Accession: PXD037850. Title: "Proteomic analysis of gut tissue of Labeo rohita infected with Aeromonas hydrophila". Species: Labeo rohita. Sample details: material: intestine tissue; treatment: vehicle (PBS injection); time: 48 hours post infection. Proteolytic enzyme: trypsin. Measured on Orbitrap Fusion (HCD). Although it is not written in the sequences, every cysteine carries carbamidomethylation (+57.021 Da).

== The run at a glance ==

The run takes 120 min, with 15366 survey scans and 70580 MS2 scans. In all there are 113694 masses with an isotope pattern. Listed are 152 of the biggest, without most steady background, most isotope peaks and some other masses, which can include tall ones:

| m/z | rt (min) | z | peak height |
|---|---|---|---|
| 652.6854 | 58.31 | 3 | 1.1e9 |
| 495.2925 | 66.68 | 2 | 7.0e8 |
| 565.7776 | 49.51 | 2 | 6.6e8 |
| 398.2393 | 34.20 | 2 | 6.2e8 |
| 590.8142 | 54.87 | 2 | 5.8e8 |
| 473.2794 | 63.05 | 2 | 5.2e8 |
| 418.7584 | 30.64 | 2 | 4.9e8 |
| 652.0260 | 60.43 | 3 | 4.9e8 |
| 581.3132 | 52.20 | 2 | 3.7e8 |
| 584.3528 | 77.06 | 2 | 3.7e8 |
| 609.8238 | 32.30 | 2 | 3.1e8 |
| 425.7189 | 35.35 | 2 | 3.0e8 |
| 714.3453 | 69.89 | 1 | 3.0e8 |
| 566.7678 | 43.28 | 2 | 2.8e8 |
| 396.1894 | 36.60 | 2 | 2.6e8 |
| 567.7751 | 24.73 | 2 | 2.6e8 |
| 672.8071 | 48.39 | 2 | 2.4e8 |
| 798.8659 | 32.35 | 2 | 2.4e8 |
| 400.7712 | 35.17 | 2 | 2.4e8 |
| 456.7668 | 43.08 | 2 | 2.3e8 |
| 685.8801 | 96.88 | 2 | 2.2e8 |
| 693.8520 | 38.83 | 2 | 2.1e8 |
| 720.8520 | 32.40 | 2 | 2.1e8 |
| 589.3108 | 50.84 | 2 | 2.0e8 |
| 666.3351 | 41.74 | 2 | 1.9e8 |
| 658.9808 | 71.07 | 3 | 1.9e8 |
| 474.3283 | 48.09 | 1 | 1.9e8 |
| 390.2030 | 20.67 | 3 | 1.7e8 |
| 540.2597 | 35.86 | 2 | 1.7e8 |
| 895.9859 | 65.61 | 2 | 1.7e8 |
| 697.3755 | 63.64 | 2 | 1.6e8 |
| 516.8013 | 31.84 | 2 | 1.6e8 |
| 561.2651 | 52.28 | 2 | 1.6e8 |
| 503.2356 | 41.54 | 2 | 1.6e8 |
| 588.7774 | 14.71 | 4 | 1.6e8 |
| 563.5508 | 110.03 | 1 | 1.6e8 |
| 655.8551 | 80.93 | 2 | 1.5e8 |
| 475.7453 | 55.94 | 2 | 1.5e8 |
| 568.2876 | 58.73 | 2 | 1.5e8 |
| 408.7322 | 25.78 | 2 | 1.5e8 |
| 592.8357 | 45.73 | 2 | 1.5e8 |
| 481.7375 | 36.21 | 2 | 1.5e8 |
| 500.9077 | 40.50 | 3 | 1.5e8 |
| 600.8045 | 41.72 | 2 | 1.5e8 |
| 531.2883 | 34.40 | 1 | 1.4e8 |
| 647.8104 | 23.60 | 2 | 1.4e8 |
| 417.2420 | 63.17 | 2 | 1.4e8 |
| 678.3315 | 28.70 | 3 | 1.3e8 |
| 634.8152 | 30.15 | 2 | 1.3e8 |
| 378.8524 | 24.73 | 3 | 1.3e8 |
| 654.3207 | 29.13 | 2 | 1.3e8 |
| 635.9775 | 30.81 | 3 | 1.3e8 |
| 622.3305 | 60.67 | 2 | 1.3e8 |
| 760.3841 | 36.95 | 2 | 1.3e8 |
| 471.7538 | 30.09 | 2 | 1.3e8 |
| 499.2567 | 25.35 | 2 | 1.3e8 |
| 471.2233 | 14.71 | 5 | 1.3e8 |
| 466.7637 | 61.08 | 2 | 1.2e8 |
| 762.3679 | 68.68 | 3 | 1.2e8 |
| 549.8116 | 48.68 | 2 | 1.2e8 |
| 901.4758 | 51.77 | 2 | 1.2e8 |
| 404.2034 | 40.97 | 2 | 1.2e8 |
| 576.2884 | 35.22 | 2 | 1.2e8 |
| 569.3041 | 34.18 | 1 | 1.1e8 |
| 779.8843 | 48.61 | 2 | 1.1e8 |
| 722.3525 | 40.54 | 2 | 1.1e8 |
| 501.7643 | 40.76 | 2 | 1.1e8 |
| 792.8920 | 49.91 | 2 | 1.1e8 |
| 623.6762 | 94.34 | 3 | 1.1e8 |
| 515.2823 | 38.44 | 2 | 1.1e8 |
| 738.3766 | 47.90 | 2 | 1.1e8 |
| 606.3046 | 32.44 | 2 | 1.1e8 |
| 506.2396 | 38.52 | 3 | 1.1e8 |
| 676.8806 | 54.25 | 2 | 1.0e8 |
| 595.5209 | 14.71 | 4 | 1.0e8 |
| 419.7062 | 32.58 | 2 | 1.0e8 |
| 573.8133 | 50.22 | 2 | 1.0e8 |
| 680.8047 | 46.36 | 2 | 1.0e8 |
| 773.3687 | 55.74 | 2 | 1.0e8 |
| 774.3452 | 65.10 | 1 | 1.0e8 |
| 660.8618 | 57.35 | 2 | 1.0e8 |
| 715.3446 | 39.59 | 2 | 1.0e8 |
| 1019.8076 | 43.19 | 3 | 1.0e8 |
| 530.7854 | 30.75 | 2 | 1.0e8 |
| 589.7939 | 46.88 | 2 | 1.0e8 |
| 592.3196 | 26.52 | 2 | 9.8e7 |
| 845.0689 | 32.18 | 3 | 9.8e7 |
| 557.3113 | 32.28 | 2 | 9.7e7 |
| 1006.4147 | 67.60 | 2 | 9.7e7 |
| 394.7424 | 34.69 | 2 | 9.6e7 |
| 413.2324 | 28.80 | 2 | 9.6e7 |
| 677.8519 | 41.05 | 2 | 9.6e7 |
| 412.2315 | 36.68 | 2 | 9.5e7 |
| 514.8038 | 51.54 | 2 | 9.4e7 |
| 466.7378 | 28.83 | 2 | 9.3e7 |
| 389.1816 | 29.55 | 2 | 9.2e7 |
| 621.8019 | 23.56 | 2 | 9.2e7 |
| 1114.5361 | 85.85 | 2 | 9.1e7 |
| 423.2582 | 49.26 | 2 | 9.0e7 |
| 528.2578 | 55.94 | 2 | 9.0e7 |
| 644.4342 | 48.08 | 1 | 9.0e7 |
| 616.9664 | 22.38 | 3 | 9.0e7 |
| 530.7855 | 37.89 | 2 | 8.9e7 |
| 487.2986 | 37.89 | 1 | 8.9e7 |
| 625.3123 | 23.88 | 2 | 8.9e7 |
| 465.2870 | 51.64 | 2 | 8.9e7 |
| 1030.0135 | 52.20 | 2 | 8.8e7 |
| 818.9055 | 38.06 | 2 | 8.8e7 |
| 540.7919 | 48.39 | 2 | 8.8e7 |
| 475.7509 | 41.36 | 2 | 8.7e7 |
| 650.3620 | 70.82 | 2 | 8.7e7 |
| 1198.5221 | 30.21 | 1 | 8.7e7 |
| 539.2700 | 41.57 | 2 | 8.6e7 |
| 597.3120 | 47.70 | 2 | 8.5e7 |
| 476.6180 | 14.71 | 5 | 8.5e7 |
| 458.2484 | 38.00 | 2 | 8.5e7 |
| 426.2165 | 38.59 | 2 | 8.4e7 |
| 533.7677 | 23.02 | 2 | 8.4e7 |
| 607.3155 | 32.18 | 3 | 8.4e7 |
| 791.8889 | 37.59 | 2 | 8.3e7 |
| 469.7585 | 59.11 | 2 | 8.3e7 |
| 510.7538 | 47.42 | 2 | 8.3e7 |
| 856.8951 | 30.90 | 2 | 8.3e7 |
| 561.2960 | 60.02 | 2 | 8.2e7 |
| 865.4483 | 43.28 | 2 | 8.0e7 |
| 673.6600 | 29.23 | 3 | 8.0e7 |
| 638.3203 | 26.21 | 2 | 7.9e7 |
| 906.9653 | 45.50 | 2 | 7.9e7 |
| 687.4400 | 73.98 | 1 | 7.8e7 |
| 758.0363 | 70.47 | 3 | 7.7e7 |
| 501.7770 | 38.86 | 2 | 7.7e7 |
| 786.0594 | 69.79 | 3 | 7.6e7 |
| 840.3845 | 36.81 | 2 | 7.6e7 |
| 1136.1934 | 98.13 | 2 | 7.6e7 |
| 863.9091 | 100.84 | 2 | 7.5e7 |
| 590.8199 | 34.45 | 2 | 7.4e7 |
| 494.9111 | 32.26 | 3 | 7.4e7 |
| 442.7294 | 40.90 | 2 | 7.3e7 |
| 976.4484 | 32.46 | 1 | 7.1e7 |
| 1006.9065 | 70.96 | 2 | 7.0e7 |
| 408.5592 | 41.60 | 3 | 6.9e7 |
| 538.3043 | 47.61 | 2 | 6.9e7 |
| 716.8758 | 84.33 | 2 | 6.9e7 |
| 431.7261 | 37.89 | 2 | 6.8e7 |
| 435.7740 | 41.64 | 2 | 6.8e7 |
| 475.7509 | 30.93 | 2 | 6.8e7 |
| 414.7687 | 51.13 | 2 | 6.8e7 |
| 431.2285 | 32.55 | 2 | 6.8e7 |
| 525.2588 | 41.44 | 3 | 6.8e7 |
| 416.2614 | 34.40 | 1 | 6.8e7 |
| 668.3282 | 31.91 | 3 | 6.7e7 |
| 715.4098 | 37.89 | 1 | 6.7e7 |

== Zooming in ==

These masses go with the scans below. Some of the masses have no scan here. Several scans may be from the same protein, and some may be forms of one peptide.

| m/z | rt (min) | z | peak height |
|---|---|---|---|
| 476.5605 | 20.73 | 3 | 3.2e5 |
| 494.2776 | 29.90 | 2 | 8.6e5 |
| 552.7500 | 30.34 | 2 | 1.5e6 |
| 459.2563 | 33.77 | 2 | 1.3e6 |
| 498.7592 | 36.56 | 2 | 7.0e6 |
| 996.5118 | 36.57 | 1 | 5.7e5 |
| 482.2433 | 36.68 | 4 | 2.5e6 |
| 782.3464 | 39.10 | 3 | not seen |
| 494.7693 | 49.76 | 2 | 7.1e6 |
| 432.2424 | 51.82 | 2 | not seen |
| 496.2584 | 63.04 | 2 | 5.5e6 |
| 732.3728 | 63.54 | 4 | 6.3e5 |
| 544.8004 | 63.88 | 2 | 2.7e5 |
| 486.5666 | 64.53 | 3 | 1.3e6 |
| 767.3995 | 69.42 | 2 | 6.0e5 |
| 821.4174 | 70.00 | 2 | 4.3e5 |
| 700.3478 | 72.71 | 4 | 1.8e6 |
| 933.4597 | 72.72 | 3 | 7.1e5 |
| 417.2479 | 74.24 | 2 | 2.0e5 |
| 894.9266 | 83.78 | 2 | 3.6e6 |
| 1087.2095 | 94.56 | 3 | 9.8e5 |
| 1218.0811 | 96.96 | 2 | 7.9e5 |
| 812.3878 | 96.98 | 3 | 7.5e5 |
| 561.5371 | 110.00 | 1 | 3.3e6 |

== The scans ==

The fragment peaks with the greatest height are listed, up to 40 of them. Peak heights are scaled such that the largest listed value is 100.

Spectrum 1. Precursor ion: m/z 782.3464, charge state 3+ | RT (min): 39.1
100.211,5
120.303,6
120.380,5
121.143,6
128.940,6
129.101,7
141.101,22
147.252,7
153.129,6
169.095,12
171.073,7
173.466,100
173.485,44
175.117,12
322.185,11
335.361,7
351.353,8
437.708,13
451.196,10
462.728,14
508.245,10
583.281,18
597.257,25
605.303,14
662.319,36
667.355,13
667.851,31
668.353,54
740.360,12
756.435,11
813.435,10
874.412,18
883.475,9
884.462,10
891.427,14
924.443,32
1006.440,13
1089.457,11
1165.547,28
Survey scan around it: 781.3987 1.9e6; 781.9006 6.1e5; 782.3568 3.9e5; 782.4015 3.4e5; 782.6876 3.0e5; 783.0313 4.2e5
Fragment assignments:
662.32	y6+
141.10	a2+
874.41	y8-NH3+
605.30	y5+
891.43	y8+
1006.44	y9+
437.71	y8-NH3++
175.12	y1+
169.10	b2+
322.19	y2+
508.25	y4+
Shortlist:
#1 APPKAEEPSN[+0.9840]DDSDTQGPGEFR | 65%
#2 APPKAEEPSNDDSDTQGPGEFR as its M+1 isotope | 20%
Protein: Ena/VASP-like protein (H4Q32_014334, A0ABQ8LTI7)

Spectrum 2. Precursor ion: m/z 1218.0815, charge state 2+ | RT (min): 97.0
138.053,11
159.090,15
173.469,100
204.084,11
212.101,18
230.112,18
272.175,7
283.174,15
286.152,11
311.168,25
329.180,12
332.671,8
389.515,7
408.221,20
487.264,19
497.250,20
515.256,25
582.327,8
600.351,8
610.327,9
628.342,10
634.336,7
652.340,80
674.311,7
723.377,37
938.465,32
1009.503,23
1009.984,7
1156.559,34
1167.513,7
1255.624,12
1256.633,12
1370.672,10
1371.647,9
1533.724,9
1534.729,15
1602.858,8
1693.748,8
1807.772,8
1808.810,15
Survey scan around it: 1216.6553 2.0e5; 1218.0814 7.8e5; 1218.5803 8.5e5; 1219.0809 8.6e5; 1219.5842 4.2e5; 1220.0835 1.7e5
Fragment assignments:
652.34	y6+
723.38	y7+
1156.56	y11+
938.47	y9+
311.17	b4-H2O+
515.26	b5+
1009.50	y10+
408.22	y4+
497.25	b5-H2O+
487.26	a5+
212.10	b3-H2O+
230.11	b3+
1534.73	y14+ isotope
159.09	W immonium
1256.63	y12+ isotope
329.18	b4+
1255.62	y12+
286.15	internal VW
628.34	b6+
1370.67	y13+
1533.72	y14+
610.33	b6-H2O+
1693.75	y15+
Shortlist:
#1 AGTVWINCYDVFASQAPFGGFK | 99%
Protein: Aldehyde dehydrogenase, mitochondrial (H4Q32_002220, A0ABQ8MNG5)

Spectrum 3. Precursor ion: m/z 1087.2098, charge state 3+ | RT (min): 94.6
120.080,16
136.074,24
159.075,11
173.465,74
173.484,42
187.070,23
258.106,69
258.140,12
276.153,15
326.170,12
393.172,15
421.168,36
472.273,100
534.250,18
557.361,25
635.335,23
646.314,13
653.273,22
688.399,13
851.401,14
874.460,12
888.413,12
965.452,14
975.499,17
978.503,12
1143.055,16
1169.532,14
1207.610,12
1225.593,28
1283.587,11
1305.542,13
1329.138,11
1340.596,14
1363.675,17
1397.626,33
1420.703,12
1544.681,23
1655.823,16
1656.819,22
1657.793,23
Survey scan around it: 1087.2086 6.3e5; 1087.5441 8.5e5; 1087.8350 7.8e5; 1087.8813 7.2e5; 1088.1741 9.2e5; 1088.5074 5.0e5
Fragment assignments:
258.11	b3+
421.17	b4+
1225.59	y11+
557.36	y5+
136.07	Y immonium
187.07	b2+
1656.82	y15+ isotope
534.25	b5+
975.50	y9+
1363.68	y25++
1655.82	y15+
393.17	a4+
688.40	y6+
874.46	y8+
159.08	a2+
Shortlist:
#1 DAAYLAELETLDNGKPYAVSYTADMPTVIK | 90%
Protein: Aldehyde dehydrogenase, mitochondrial (H4Q32_002220, A0ABQ8MNG5)

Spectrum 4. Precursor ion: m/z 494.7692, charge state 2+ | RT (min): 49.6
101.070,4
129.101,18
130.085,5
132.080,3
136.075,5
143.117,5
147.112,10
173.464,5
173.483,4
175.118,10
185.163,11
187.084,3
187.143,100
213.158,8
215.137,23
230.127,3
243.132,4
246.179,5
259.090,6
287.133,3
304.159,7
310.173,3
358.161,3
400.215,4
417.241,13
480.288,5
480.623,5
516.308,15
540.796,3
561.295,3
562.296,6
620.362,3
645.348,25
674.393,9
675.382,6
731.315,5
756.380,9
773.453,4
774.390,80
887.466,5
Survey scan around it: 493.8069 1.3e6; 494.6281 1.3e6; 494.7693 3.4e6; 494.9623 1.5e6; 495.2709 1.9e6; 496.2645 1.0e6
Fragment assignments:
187.14	a2+
774.39	y6+
645.35	y5+
215.14	b2+
516.31	y4+
417.24	y3+
185.16	internal VI-CO
175.12	y1+
756.38	y6-H2O+
213.16	internal VI
304.16	y2+
259.09	internal EE
887.47	y7+
243.13	internal LE
400.22	y3-NH3+
287.13	y2-NH3+
Shortlist:
#1 TLEEVIER | 50%
#2 TIEEVIER | 50%
Protein: Aldehyde dehydrogenase, mitochondrial (H4Q32_002220, A0ABQ8MNG5)

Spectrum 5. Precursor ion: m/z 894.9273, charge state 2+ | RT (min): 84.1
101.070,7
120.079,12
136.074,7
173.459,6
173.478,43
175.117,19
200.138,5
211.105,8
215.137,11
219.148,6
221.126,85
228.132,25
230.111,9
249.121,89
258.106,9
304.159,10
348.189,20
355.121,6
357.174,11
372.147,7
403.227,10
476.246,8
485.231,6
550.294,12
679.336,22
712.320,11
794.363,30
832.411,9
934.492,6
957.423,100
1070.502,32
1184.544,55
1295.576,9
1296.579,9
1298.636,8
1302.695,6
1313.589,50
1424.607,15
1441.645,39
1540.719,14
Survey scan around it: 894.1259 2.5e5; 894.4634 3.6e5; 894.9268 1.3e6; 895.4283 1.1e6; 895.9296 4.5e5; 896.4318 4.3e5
Fragment assignments:
957.42	y7+
249.12	b2+
221.13	a2+
1184.54	y9+
1313.59	y10+
1441.65	y11+
1070.50	y8+
794.36	y6+
228.13	internal VQ
679.34	y5+
348.19	b3+
175.12	y1+
1540.72	y12+
550.29	y4+
120.08	F immonium
712.32	y11-H2O++
357.17	internal VQE
304.16	y2+
403.23	y3+
832.41	b7+
1296.58	y10-H2O+ isotope
258.11	internal QE
230.11	internal QE-CO
1295.58	y10-H2O+
476.25	b4+
372.15	internal QEN
101.07	Q immonium
136.07	Y immonium
485.23	internal QENI
200.14	internal VQ-CO
Shortlist:
#1 TFVQENIYDEFVER | 99%
Protein: Aldehyde dehydrogenase, mitochondrial (H4Q32_002220, A0ABQ8MNG5)

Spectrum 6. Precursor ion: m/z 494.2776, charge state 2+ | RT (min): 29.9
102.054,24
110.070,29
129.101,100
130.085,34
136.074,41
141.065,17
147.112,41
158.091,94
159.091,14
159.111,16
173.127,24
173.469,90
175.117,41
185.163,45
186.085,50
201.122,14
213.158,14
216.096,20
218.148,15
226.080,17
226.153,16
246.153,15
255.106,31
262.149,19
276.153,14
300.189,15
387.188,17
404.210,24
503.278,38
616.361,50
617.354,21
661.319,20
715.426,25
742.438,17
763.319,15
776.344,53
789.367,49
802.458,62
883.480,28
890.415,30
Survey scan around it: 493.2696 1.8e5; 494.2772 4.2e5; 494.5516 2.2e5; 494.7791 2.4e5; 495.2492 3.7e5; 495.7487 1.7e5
Fragment assignments:
129.10	y1-H2O+
158.09	a2+
802.46	y7+
616.36	y5+
186.09	b2+
147.11	y1+
503.28	y4+
130.09	y1-NH3+
255.11	b3-H2O+
715.43	y6+
404.21	y3+
102.05	E immonium
387.19	y3-NH3+
300.19	internal SVI
276.15	y2+
Shortlist:
#1 NASVIVQEK | 99%
Protein: Isoleucine--tRNA cytoplasmic (ROHU_016586, A0A498NJC2)

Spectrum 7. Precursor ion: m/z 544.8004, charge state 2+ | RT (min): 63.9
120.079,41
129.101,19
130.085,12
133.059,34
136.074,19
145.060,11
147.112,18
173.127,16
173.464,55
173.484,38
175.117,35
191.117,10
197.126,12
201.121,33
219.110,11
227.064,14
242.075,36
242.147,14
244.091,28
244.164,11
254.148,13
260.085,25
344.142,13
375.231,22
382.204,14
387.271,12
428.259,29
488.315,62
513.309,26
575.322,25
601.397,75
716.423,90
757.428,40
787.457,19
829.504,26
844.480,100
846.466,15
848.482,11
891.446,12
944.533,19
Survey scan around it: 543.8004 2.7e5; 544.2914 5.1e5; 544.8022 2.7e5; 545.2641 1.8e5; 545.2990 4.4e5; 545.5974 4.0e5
Fragment assignments:
716.42	y6+
601.40	y5+
488.32	y4+
242.08	b3-H2O+
175.12	y1+
829.50	y7+
260.09	b3+
944.53	y8+
344.14	internal DLD
387.27	y3+
145.06	b2+
Shortlist:
#1 GSDLDLTIVR | 99%
Protein: Isoleucine--tRNA cytoplasmic (ROHU_016586, A0A498NJC2)

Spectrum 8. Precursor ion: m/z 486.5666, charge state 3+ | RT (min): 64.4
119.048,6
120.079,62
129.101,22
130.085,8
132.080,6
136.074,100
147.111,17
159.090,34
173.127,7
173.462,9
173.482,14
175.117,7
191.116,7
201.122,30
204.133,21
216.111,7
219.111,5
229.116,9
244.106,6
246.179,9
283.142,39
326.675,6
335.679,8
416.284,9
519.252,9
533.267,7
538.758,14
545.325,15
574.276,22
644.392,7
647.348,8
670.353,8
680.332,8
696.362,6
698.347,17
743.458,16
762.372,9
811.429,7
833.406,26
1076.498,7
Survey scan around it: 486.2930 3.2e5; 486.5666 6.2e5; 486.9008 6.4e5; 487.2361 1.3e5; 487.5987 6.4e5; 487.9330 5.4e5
Fragment assignments:
136.07	Y immonium
120.08	F immonium
283.14	a2+
159.09	W immonium
833.41	y7+
574.28	y10++
129.10	y1-H2O+
204.13	y2+
147.11	y1+
538.76	y9++
762.37	y6+
519.25	y4+
130.09	y1-NH3+
647.35	y5+
191.12	internal FA-CO
1076.50	y9+
216.11	internal GW-CO
244.11	internal GW
219.11	internal FA
Shortlist:
#1 YFAGWADKWEGK | 99%
Protein: Aldehyde dehydrogenase, mitochondrial (H4Q32_002220, A0ABQ8MNG5)

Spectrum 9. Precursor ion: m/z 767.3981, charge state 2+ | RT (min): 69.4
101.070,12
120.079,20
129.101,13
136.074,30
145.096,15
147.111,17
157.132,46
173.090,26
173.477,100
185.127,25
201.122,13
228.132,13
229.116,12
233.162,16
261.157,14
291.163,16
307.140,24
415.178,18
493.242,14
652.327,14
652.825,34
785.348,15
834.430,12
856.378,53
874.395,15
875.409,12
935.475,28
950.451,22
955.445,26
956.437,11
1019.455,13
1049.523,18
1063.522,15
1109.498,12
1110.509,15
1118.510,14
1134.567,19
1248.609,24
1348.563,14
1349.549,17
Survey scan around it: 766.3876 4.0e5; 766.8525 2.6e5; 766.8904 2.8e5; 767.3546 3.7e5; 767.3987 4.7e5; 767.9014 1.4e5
Fragment assignments:
935.48	y9+
173.09	b2+
1248.61	y12+
1134.57	y11+
147.11	y1+
291.16	y3+
145.10	a2+
129.10	y1-H2O+
834.43	y8+
101.07	Q immonium
Shortlist:
#1 TALNAQTDLMALSGK | 99%
Protein: Isoleucine--tRNA cytoplasmic (ROHU_016586, A0A498NJC2)
Another precursor seems to contribute: ALDDYVAEYSVCK (2+, m/z 766.85): b2+ 185.13, y2+ 307.14, b4+ 415.18, y4+ 493.24, y7+ 856.38, y8+ 955.45, y9+ 1118.51, y11+ 1348.56

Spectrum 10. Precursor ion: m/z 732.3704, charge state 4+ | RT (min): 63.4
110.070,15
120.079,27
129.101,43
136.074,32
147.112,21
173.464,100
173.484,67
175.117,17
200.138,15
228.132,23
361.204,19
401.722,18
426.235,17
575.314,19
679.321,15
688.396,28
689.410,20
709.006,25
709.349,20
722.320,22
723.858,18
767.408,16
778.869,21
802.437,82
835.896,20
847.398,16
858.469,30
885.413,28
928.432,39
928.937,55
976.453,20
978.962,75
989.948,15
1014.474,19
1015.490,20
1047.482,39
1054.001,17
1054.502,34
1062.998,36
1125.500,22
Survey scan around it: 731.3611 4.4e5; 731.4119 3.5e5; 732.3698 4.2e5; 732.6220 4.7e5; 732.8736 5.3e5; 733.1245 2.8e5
Fragment assignments:
802.44	b7+
978.96	y18++
928.94	y17++ isotope
129.10	y1-H2O+
928.43	y17++
1047.48	y10+
1063.00	y20++
1054.50	y20-NH3++
688.40	b6+
120.08	F immonium
709.01	y20+++
228.13	internal IN
722.32	y13++
778.87	y14++
147.11	y1+
976.45	y9+
1014.47	y19++
575.31	b5+
361.20	y3+
401.72	b7++
1054.00	y20-H2O++
847.40	y8+
200.14	internal KA
110.07	H immonium
Shortlist:
#1 KTFPTINPATGEIICHVAEGDKADVDK | 90%
Protein: Aldehyde dehydrogenase, mitochondrial (H4Q32_002220, A0ABQ8MNG5)

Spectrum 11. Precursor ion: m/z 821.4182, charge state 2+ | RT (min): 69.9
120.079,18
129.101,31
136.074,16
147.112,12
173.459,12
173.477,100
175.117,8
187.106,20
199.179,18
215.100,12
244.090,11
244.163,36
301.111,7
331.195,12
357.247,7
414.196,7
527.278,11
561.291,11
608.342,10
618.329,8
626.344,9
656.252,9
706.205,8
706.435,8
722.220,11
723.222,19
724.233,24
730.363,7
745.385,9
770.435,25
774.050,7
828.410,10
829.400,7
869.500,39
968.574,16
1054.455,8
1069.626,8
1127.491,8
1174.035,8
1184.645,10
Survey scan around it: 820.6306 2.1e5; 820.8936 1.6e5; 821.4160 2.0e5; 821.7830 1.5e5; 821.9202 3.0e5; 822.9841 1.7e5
Fragment assignments:
869.50	y8+
244.16	y2+
129.10	y1-H2O+
770.44	y7+
187.11	a2+
968.57	y9+
147.11	y1+
215.10	b2+
1184.65	y11+
656.25	b6-H2O+
1069.63	y10+
414.20	internal N[+0.9840]GQL
301.11	internal N[+0.9840]GQ
357.25	y3+
Shortlist:
#1 DVDQDTVVN[+0.9840]GQLLPK | 90%
Protein: Hydroperoxy icosatetraenoate dehydratase (ROHU_022033, A0A498MSU3)

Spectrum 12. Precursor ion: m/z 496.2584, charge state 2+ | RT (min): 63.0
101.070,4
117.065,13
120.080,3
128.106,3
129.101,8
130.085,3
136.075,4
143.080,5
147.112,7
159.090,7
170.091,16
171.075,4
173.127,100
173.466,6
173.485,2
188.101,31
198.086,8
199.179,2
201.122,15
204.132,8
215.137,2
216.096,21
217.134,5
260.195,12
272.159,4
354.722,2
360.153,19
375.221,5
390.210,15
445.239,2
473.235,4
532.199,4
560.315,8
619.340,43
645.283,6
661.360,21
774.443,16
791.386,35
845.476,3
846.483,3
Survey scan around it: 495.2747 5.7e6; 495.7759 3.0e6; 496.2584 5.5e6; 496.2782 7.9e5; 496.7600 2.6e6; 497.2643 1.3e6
Fragment assignments:
173.13	a2+
619.34	y5+
791.39	y7+
360.15	internal DPF
201.12	b2+
260.20	y2+
129.10	y1-H2O+
147.11	y1+
375.22	y3+
473.24	internal PFDL
130.09	y1-NH3+
120.08	F immonium
Shortlist:
#1 TVGDPFDLK | 99%
Protein: Aldehyde dehydrogenase, mitochondrial (H4Q32_002220, A0ABQ8MNG5)

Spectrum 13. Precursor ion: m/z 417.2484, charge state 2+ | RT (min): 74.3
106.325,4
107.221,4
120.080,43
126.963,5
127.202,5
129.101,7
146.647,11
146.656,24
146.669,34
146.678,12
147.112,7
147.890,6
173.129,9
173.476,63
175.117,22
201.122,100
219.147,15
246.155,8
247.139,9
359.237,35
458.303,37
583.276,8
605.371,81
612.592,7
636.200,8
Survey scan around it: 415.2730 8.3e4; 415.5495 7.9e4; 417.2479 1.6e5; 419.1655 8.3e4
Fragment assignments:
201.12	a2+
605.37	y5+
120.08	F immonium
458.30	y4+
359.24	y3+
175.12	y1+
219.15	internal FV-CO
247.14	internal FV
246.16	y2+
Shortlist:
#1 DLFVLAR | 99%
Protein: AFG3 2 (ROHU_007316, A0A498MHN6)

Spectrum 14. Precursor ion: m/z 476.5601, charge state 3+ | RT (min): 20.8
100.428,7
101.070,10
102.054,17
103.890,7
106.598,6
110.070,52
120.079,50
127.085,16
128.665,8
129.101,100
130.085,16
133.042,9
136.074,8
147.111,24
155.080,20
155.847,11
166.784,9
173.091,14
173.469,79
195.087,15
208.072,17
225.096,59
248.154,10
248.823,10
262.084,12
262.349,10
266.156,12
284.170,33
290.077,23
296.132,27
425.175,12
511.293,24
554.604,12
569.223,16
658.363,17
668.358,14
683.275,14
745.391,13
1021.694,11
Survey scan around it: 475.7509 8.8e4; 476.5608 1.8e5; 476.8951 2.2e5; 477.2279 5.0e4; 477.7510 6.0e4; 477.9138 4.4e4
Fragment assignments:
129.10	y1-H2O+
225.10	b2+
110.07	H immonium
120.08	F immonium
284.17	y2+
296.13	b3+
147.11	y1+
511.29	y4+
658.36	y5+
102.05	E immonium
569.22	b6+
130.09	y1-NH3+
683.28	b7+
745.39	y6+
425.18	b4+
266.16	y2-H2O+
Shortlist:
#1 SHAESGNSFNIHK | 99%
Protein: Hydroperoxy icosatetraenoate dehydratase (ROHU_022033, A0A498MSU3)

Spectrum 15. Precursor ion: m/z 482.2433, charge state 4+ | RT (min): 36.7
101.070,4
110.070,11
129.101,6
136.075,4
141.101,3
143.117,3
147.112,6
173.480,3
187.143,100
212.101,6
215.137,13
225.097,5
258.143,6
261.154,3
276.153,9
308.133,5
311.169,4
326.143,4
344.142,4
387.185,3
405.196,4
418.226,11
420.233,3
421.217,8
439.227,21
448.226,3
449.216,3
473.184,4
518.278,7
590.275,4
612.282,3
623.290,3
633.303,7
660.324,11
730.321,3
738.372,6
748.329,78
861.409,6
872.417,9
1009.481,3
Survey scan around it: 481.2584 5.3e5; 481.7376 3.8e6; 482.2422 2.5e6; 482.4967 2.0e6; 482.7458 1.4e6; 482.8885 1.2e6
Fragment assignments:
439.23	b4+
660.32	y11++
110.07	H immonium
872.42	y7+
421.22	b4-H2O+
129.10	y1-H2O+
147.11	y1+
308.13	b3-H2O+
225.10	b2+
326.14	b3+
311.17	internal PNV
136.08	Y immonium
448.23	internal PNVH
261.15	y2+
1009.48	y8+
Shortlist:
#1 HSTIPAPNVHPDVHYNK | 90%
Protein: Aldehyde dehydrogenase, mitochondrial (H4Q32_002220, A0ABQ8MNG5)

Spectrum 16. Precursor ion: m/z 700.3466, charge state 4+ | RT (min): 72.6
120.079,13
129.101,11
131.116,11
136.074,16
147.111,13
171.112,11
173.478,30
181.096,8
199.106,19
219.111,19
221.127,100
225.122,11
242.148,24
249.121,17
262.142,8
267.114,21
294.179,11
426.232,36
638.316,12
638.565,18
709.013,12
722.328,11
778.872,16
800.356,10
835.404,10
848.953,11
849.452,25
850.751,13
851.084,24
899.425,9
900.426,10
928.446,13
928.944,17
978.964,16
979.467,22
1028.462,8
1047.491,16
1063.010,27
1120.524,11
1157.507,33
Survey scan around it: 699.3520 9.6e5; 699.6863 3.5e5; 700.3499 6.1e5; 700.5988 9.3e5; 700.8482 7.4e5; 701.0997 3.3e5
Relative to scan 10, this peptide measures about 128.10 Da lighter. Recurring here: that scan's y1+, y10+, y13++, y14++, y17++, y18++, y20++ and y20+++.
Fragment assignments:
221.13	a2+
426.23	internal PTIN
1063.01	y20++
851.08	y24+++ isotope
979.47	y18++ isotope
638.57	y24++++ isotope
928.94	y17++ isotope
249.12	b2+
1047.49	y10+
978.96	y18++
778.87	y14++
147.11	y1+
850.75	y24+++
120.08	F immonium
928.45	y17++
709.01	y20+++
638.32	y24++++
129.10	y1-H2O+
722.33	y13++
835.40	y15++
262.14	y2+
Shortlist:
#1 TFPTINPATGEIICHVAEGDKADVDK | 90%
Protein: Aldehyde dehydrogenase, mitochondrial (H4Q32_002220, A0ABQ8MNG5)

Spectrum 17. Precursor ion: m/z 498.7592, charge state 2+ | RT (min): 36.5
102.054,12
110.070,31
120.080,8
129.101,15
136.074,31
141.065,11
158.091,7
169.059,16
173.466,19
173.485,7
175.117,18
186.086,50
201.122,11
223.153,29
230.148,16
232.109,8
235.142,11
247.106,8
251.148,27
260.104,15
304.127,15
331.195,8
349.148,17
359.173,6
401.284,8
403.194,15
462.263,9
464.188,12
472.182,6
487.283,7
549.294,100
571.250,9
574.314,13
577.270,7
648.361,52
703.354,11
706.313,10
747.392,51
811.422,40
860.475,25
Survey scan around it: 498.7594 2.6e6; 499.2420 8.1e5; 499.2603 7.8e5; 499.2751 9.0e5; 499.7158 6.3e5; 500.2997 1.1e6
Fragment assignments:
549.29	y5+
648.36	y6+
186.09	b2+
811.42	y7+
136.07	Y immonium
175.12	y1+
349.15	b3+
169.06	b2-NH3+
201.12	internal SL
462.26	y4+
158.09	a2+
Shortlist:
#1 ANYVSSSLR | 99%
Protein: Aldehyde dehydrogenase, mitochondrial (H4Q32_002220, A0ABQ8MNG5)

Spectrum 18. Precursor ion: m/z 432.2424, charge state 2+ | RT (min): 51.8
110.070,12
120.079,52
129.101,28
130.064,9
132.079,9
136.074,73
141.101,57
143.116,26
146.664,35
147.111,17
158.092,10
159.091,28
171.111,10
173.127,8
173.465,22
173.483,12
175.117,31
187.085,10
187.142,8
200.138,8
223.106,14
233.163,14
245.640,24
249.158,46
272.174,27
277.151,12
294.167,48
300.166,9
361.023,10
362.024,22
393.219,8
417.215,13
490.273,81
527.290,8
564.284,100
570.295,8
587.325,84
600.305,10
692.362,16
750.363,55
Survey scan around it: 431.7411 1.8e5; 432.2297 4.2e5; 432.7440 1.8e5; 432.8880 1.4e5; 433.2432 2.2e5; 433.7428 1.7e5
Fragment assignments:
587.33	y5+
490.27	y4+
136.07	Y immonium
120.08	F immonium
294.17	y5++
249.16	a2+
175.12	y1+
245.64	y4++
277.15	b2+
158.09	y1-NH3+
393.22	y3+
570.30	y5-NH3+
Shortlist:
#1 LYPPAFR | 85%
Protein: Hydroperoxy icosatetraenoate dehydratase (ROHU_022033, A0A498MSU3)

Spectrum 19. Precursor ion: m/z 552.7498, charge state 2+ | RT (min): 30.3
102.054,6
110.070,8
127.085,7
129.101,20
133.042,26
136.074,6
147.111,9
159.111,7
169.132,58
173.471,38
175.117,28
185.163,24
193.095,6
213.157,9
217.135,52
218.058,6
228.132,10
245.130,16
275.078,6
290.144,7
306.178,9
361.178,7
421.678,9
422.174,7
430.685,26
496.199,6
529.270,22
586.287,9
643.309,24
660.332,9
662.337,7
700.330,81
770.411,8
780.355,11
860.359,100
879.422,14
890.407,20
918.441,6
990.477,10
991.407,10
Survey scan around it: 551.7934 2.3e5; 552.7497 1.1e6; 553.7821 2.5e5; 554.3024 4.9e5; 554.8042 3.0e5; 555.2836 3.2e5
Fragment assignments:
860.36	y9+
700.33	y8+
217.14	a2+
175.12	y1+
133.04	C(cam) immonium
430.69	y9++
643.31	y7+
529.27	y5+
245.13	b2+
991.41	y10+
586.29	y6+
421.68	y9-H2O++
422.17	y9-NH3++
290.14	y2+
361.18	y3+
275.08	internal CGG
496.20	y10++
218.06	internal CG
Shortlist:
#1 LMCGGGPAADR | 99%
Protein: Aldehyde dehydrogenase, mitochondrial (H4Q32_002220, A0ABQ8MNG5)

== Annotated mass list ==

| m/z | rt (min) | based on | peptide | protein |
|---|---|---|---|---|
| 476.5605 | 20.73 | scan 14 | SHAESGNSFNIHK | Hydroperoxy icosatetraenoate dehydratase (A0A498MSU3) |
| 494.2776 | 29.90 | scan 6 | NASVIVQEK | Isoleucine--tRNA cytoplasmic (A0A498NJC2) |
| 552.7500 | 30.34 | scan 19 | LMCGGGPAADR | Aldehyde dehydrogenase, mitochondrial (A0ABQ8MNG5) |
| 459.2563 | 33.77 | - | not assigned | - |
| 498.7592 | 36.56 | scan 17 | ANYVSSSLR | Aldehyde dehydrogenase, mitochondrial (A0ABQ8MNG5) |
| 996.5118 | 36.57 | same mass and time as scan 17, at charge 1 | ANYVSSSLR | Aldehyde dehydrogenase, mitochondrial (A0ABQ8MNG5) |
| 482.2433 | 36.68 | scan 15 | HSTIPAPNVHPDVHYNK | Aldehyde dehydrogenase, mitochondrial (A0ABQ8MNG5) |
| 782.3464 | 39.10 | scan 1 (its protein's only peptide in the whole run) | APPKAEEPSN[+0.9840]DDSDTQGPGEFR (uncertain) | Ena/VASP-like protein (A0ABQ8LTI7) (rests on one peptide) |
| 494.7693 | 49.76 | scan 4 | TLEEVIER (I or L uncertain) | Aldehyde dehydrogenase, mitochondrial (A0ABQ8MNG5) |
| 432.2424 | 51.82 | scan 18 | LYPPAFR | Hydroperoxy icosatetraenoate dehydratase (A0A498MSU3) |
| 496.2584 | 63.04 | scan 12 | TVGDPFDLK | Aldehyde dehydrogenase, mitochondrial (A0ABQ8MNG5) |
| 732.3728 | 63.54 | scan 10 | KTFPTINPATGEIICHVAEGDKADVDK | Aldehyde dehydrogenase, mitochondrial (A0ABQ8MNG5) |
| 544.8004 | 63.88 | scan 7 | GSDLDLTIVR | Isoleucine--tRNA cytoplasmic (A0A498NJC2) |
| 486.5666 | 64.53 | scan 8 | YFAGWADKWEGK | Aldehyde dehydrogenase, mitochondrial (A0ABQ8MNG5) |
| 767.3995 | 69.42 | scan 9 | TALNAQTDLMALSGK | Isoleucine--tRNA cytoplasmic (A0A498NJC2) |
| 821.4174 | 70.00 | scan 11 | DVDQDTVVN[+0.9840]GQLLPK | Hydroperoxy icosatetraenoate dehydratase (A0A498MSU3) |
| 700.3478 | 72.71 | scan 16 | TFPTINPATGEIICHVAEGDKADVDK | Aldehyde dehydrogenase, mitochondrial (A0ABQ8MNG5) |
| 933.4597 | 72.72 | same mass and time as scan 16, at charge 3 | TFPTINPATGEIICHVAEGDKADVDK | Aldehyde dehydrogenase, mitochondrial (A0ABQ8MNG5) |
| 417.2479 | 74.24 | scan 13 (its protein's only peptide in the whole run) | DLFVLAR | AFG3 2 (A0A498MHN6) (rests on one peptide) |
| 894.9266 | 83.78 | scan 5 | TFVQENIYDEFVER | Aldehyde dehydrogenase, mitochondrial (A0ABQ8MNG5) |
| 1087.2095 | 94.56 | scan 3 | DAAYLAELETLDNGKPYAVSYTADMPTVIK | Aldehyde dehydrogenase, mitochondrial (A0ABQ8MNG5) |
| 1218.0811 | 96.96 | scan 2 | AGTVWINCYDVFASQAPFGGFK | Aldehyde dehydrogenase, mitochondrial (A0ABQ8MNG5) |
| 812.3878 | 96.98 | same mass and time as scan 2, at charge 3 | AGTVWINCYDVFASQAPFGGFK | Aldehyde dehydrogenase, mitochondrial (A0ABQ8MNG5) |
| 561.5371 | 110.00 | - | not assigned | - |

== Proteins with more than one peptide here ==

- Scans 2, 3, 4, 5, 8, 10, 12, 15, 16, 17 and 19: 11 peptides of Aldehyde dehydrogenase, mitochondrial (H4Q32_002220, A0ABQ8MNG5). These scans cover residues 21-37, 51-77, 114-143, 147-158, 324-337, 346-354, 383-393, 417-424 and 444-474 of its 505 residues.
- Scans 6, 7 and 9: 3 peptides of Isoleucine--tRNA cytoplasmic (ROHU_016586, A0A498NJC2). These scans cover residues 126-134, 139-148 and 218-232 of its 463 residues.
- Scans 11, 14 and 18: 3 peptides of Hydroperoxy icosatetraenoate dehydratase (ROHU_022033, A0A498MSU3). These scans cover residues 85-97, 328-334 and 338-352 of its 465 residues.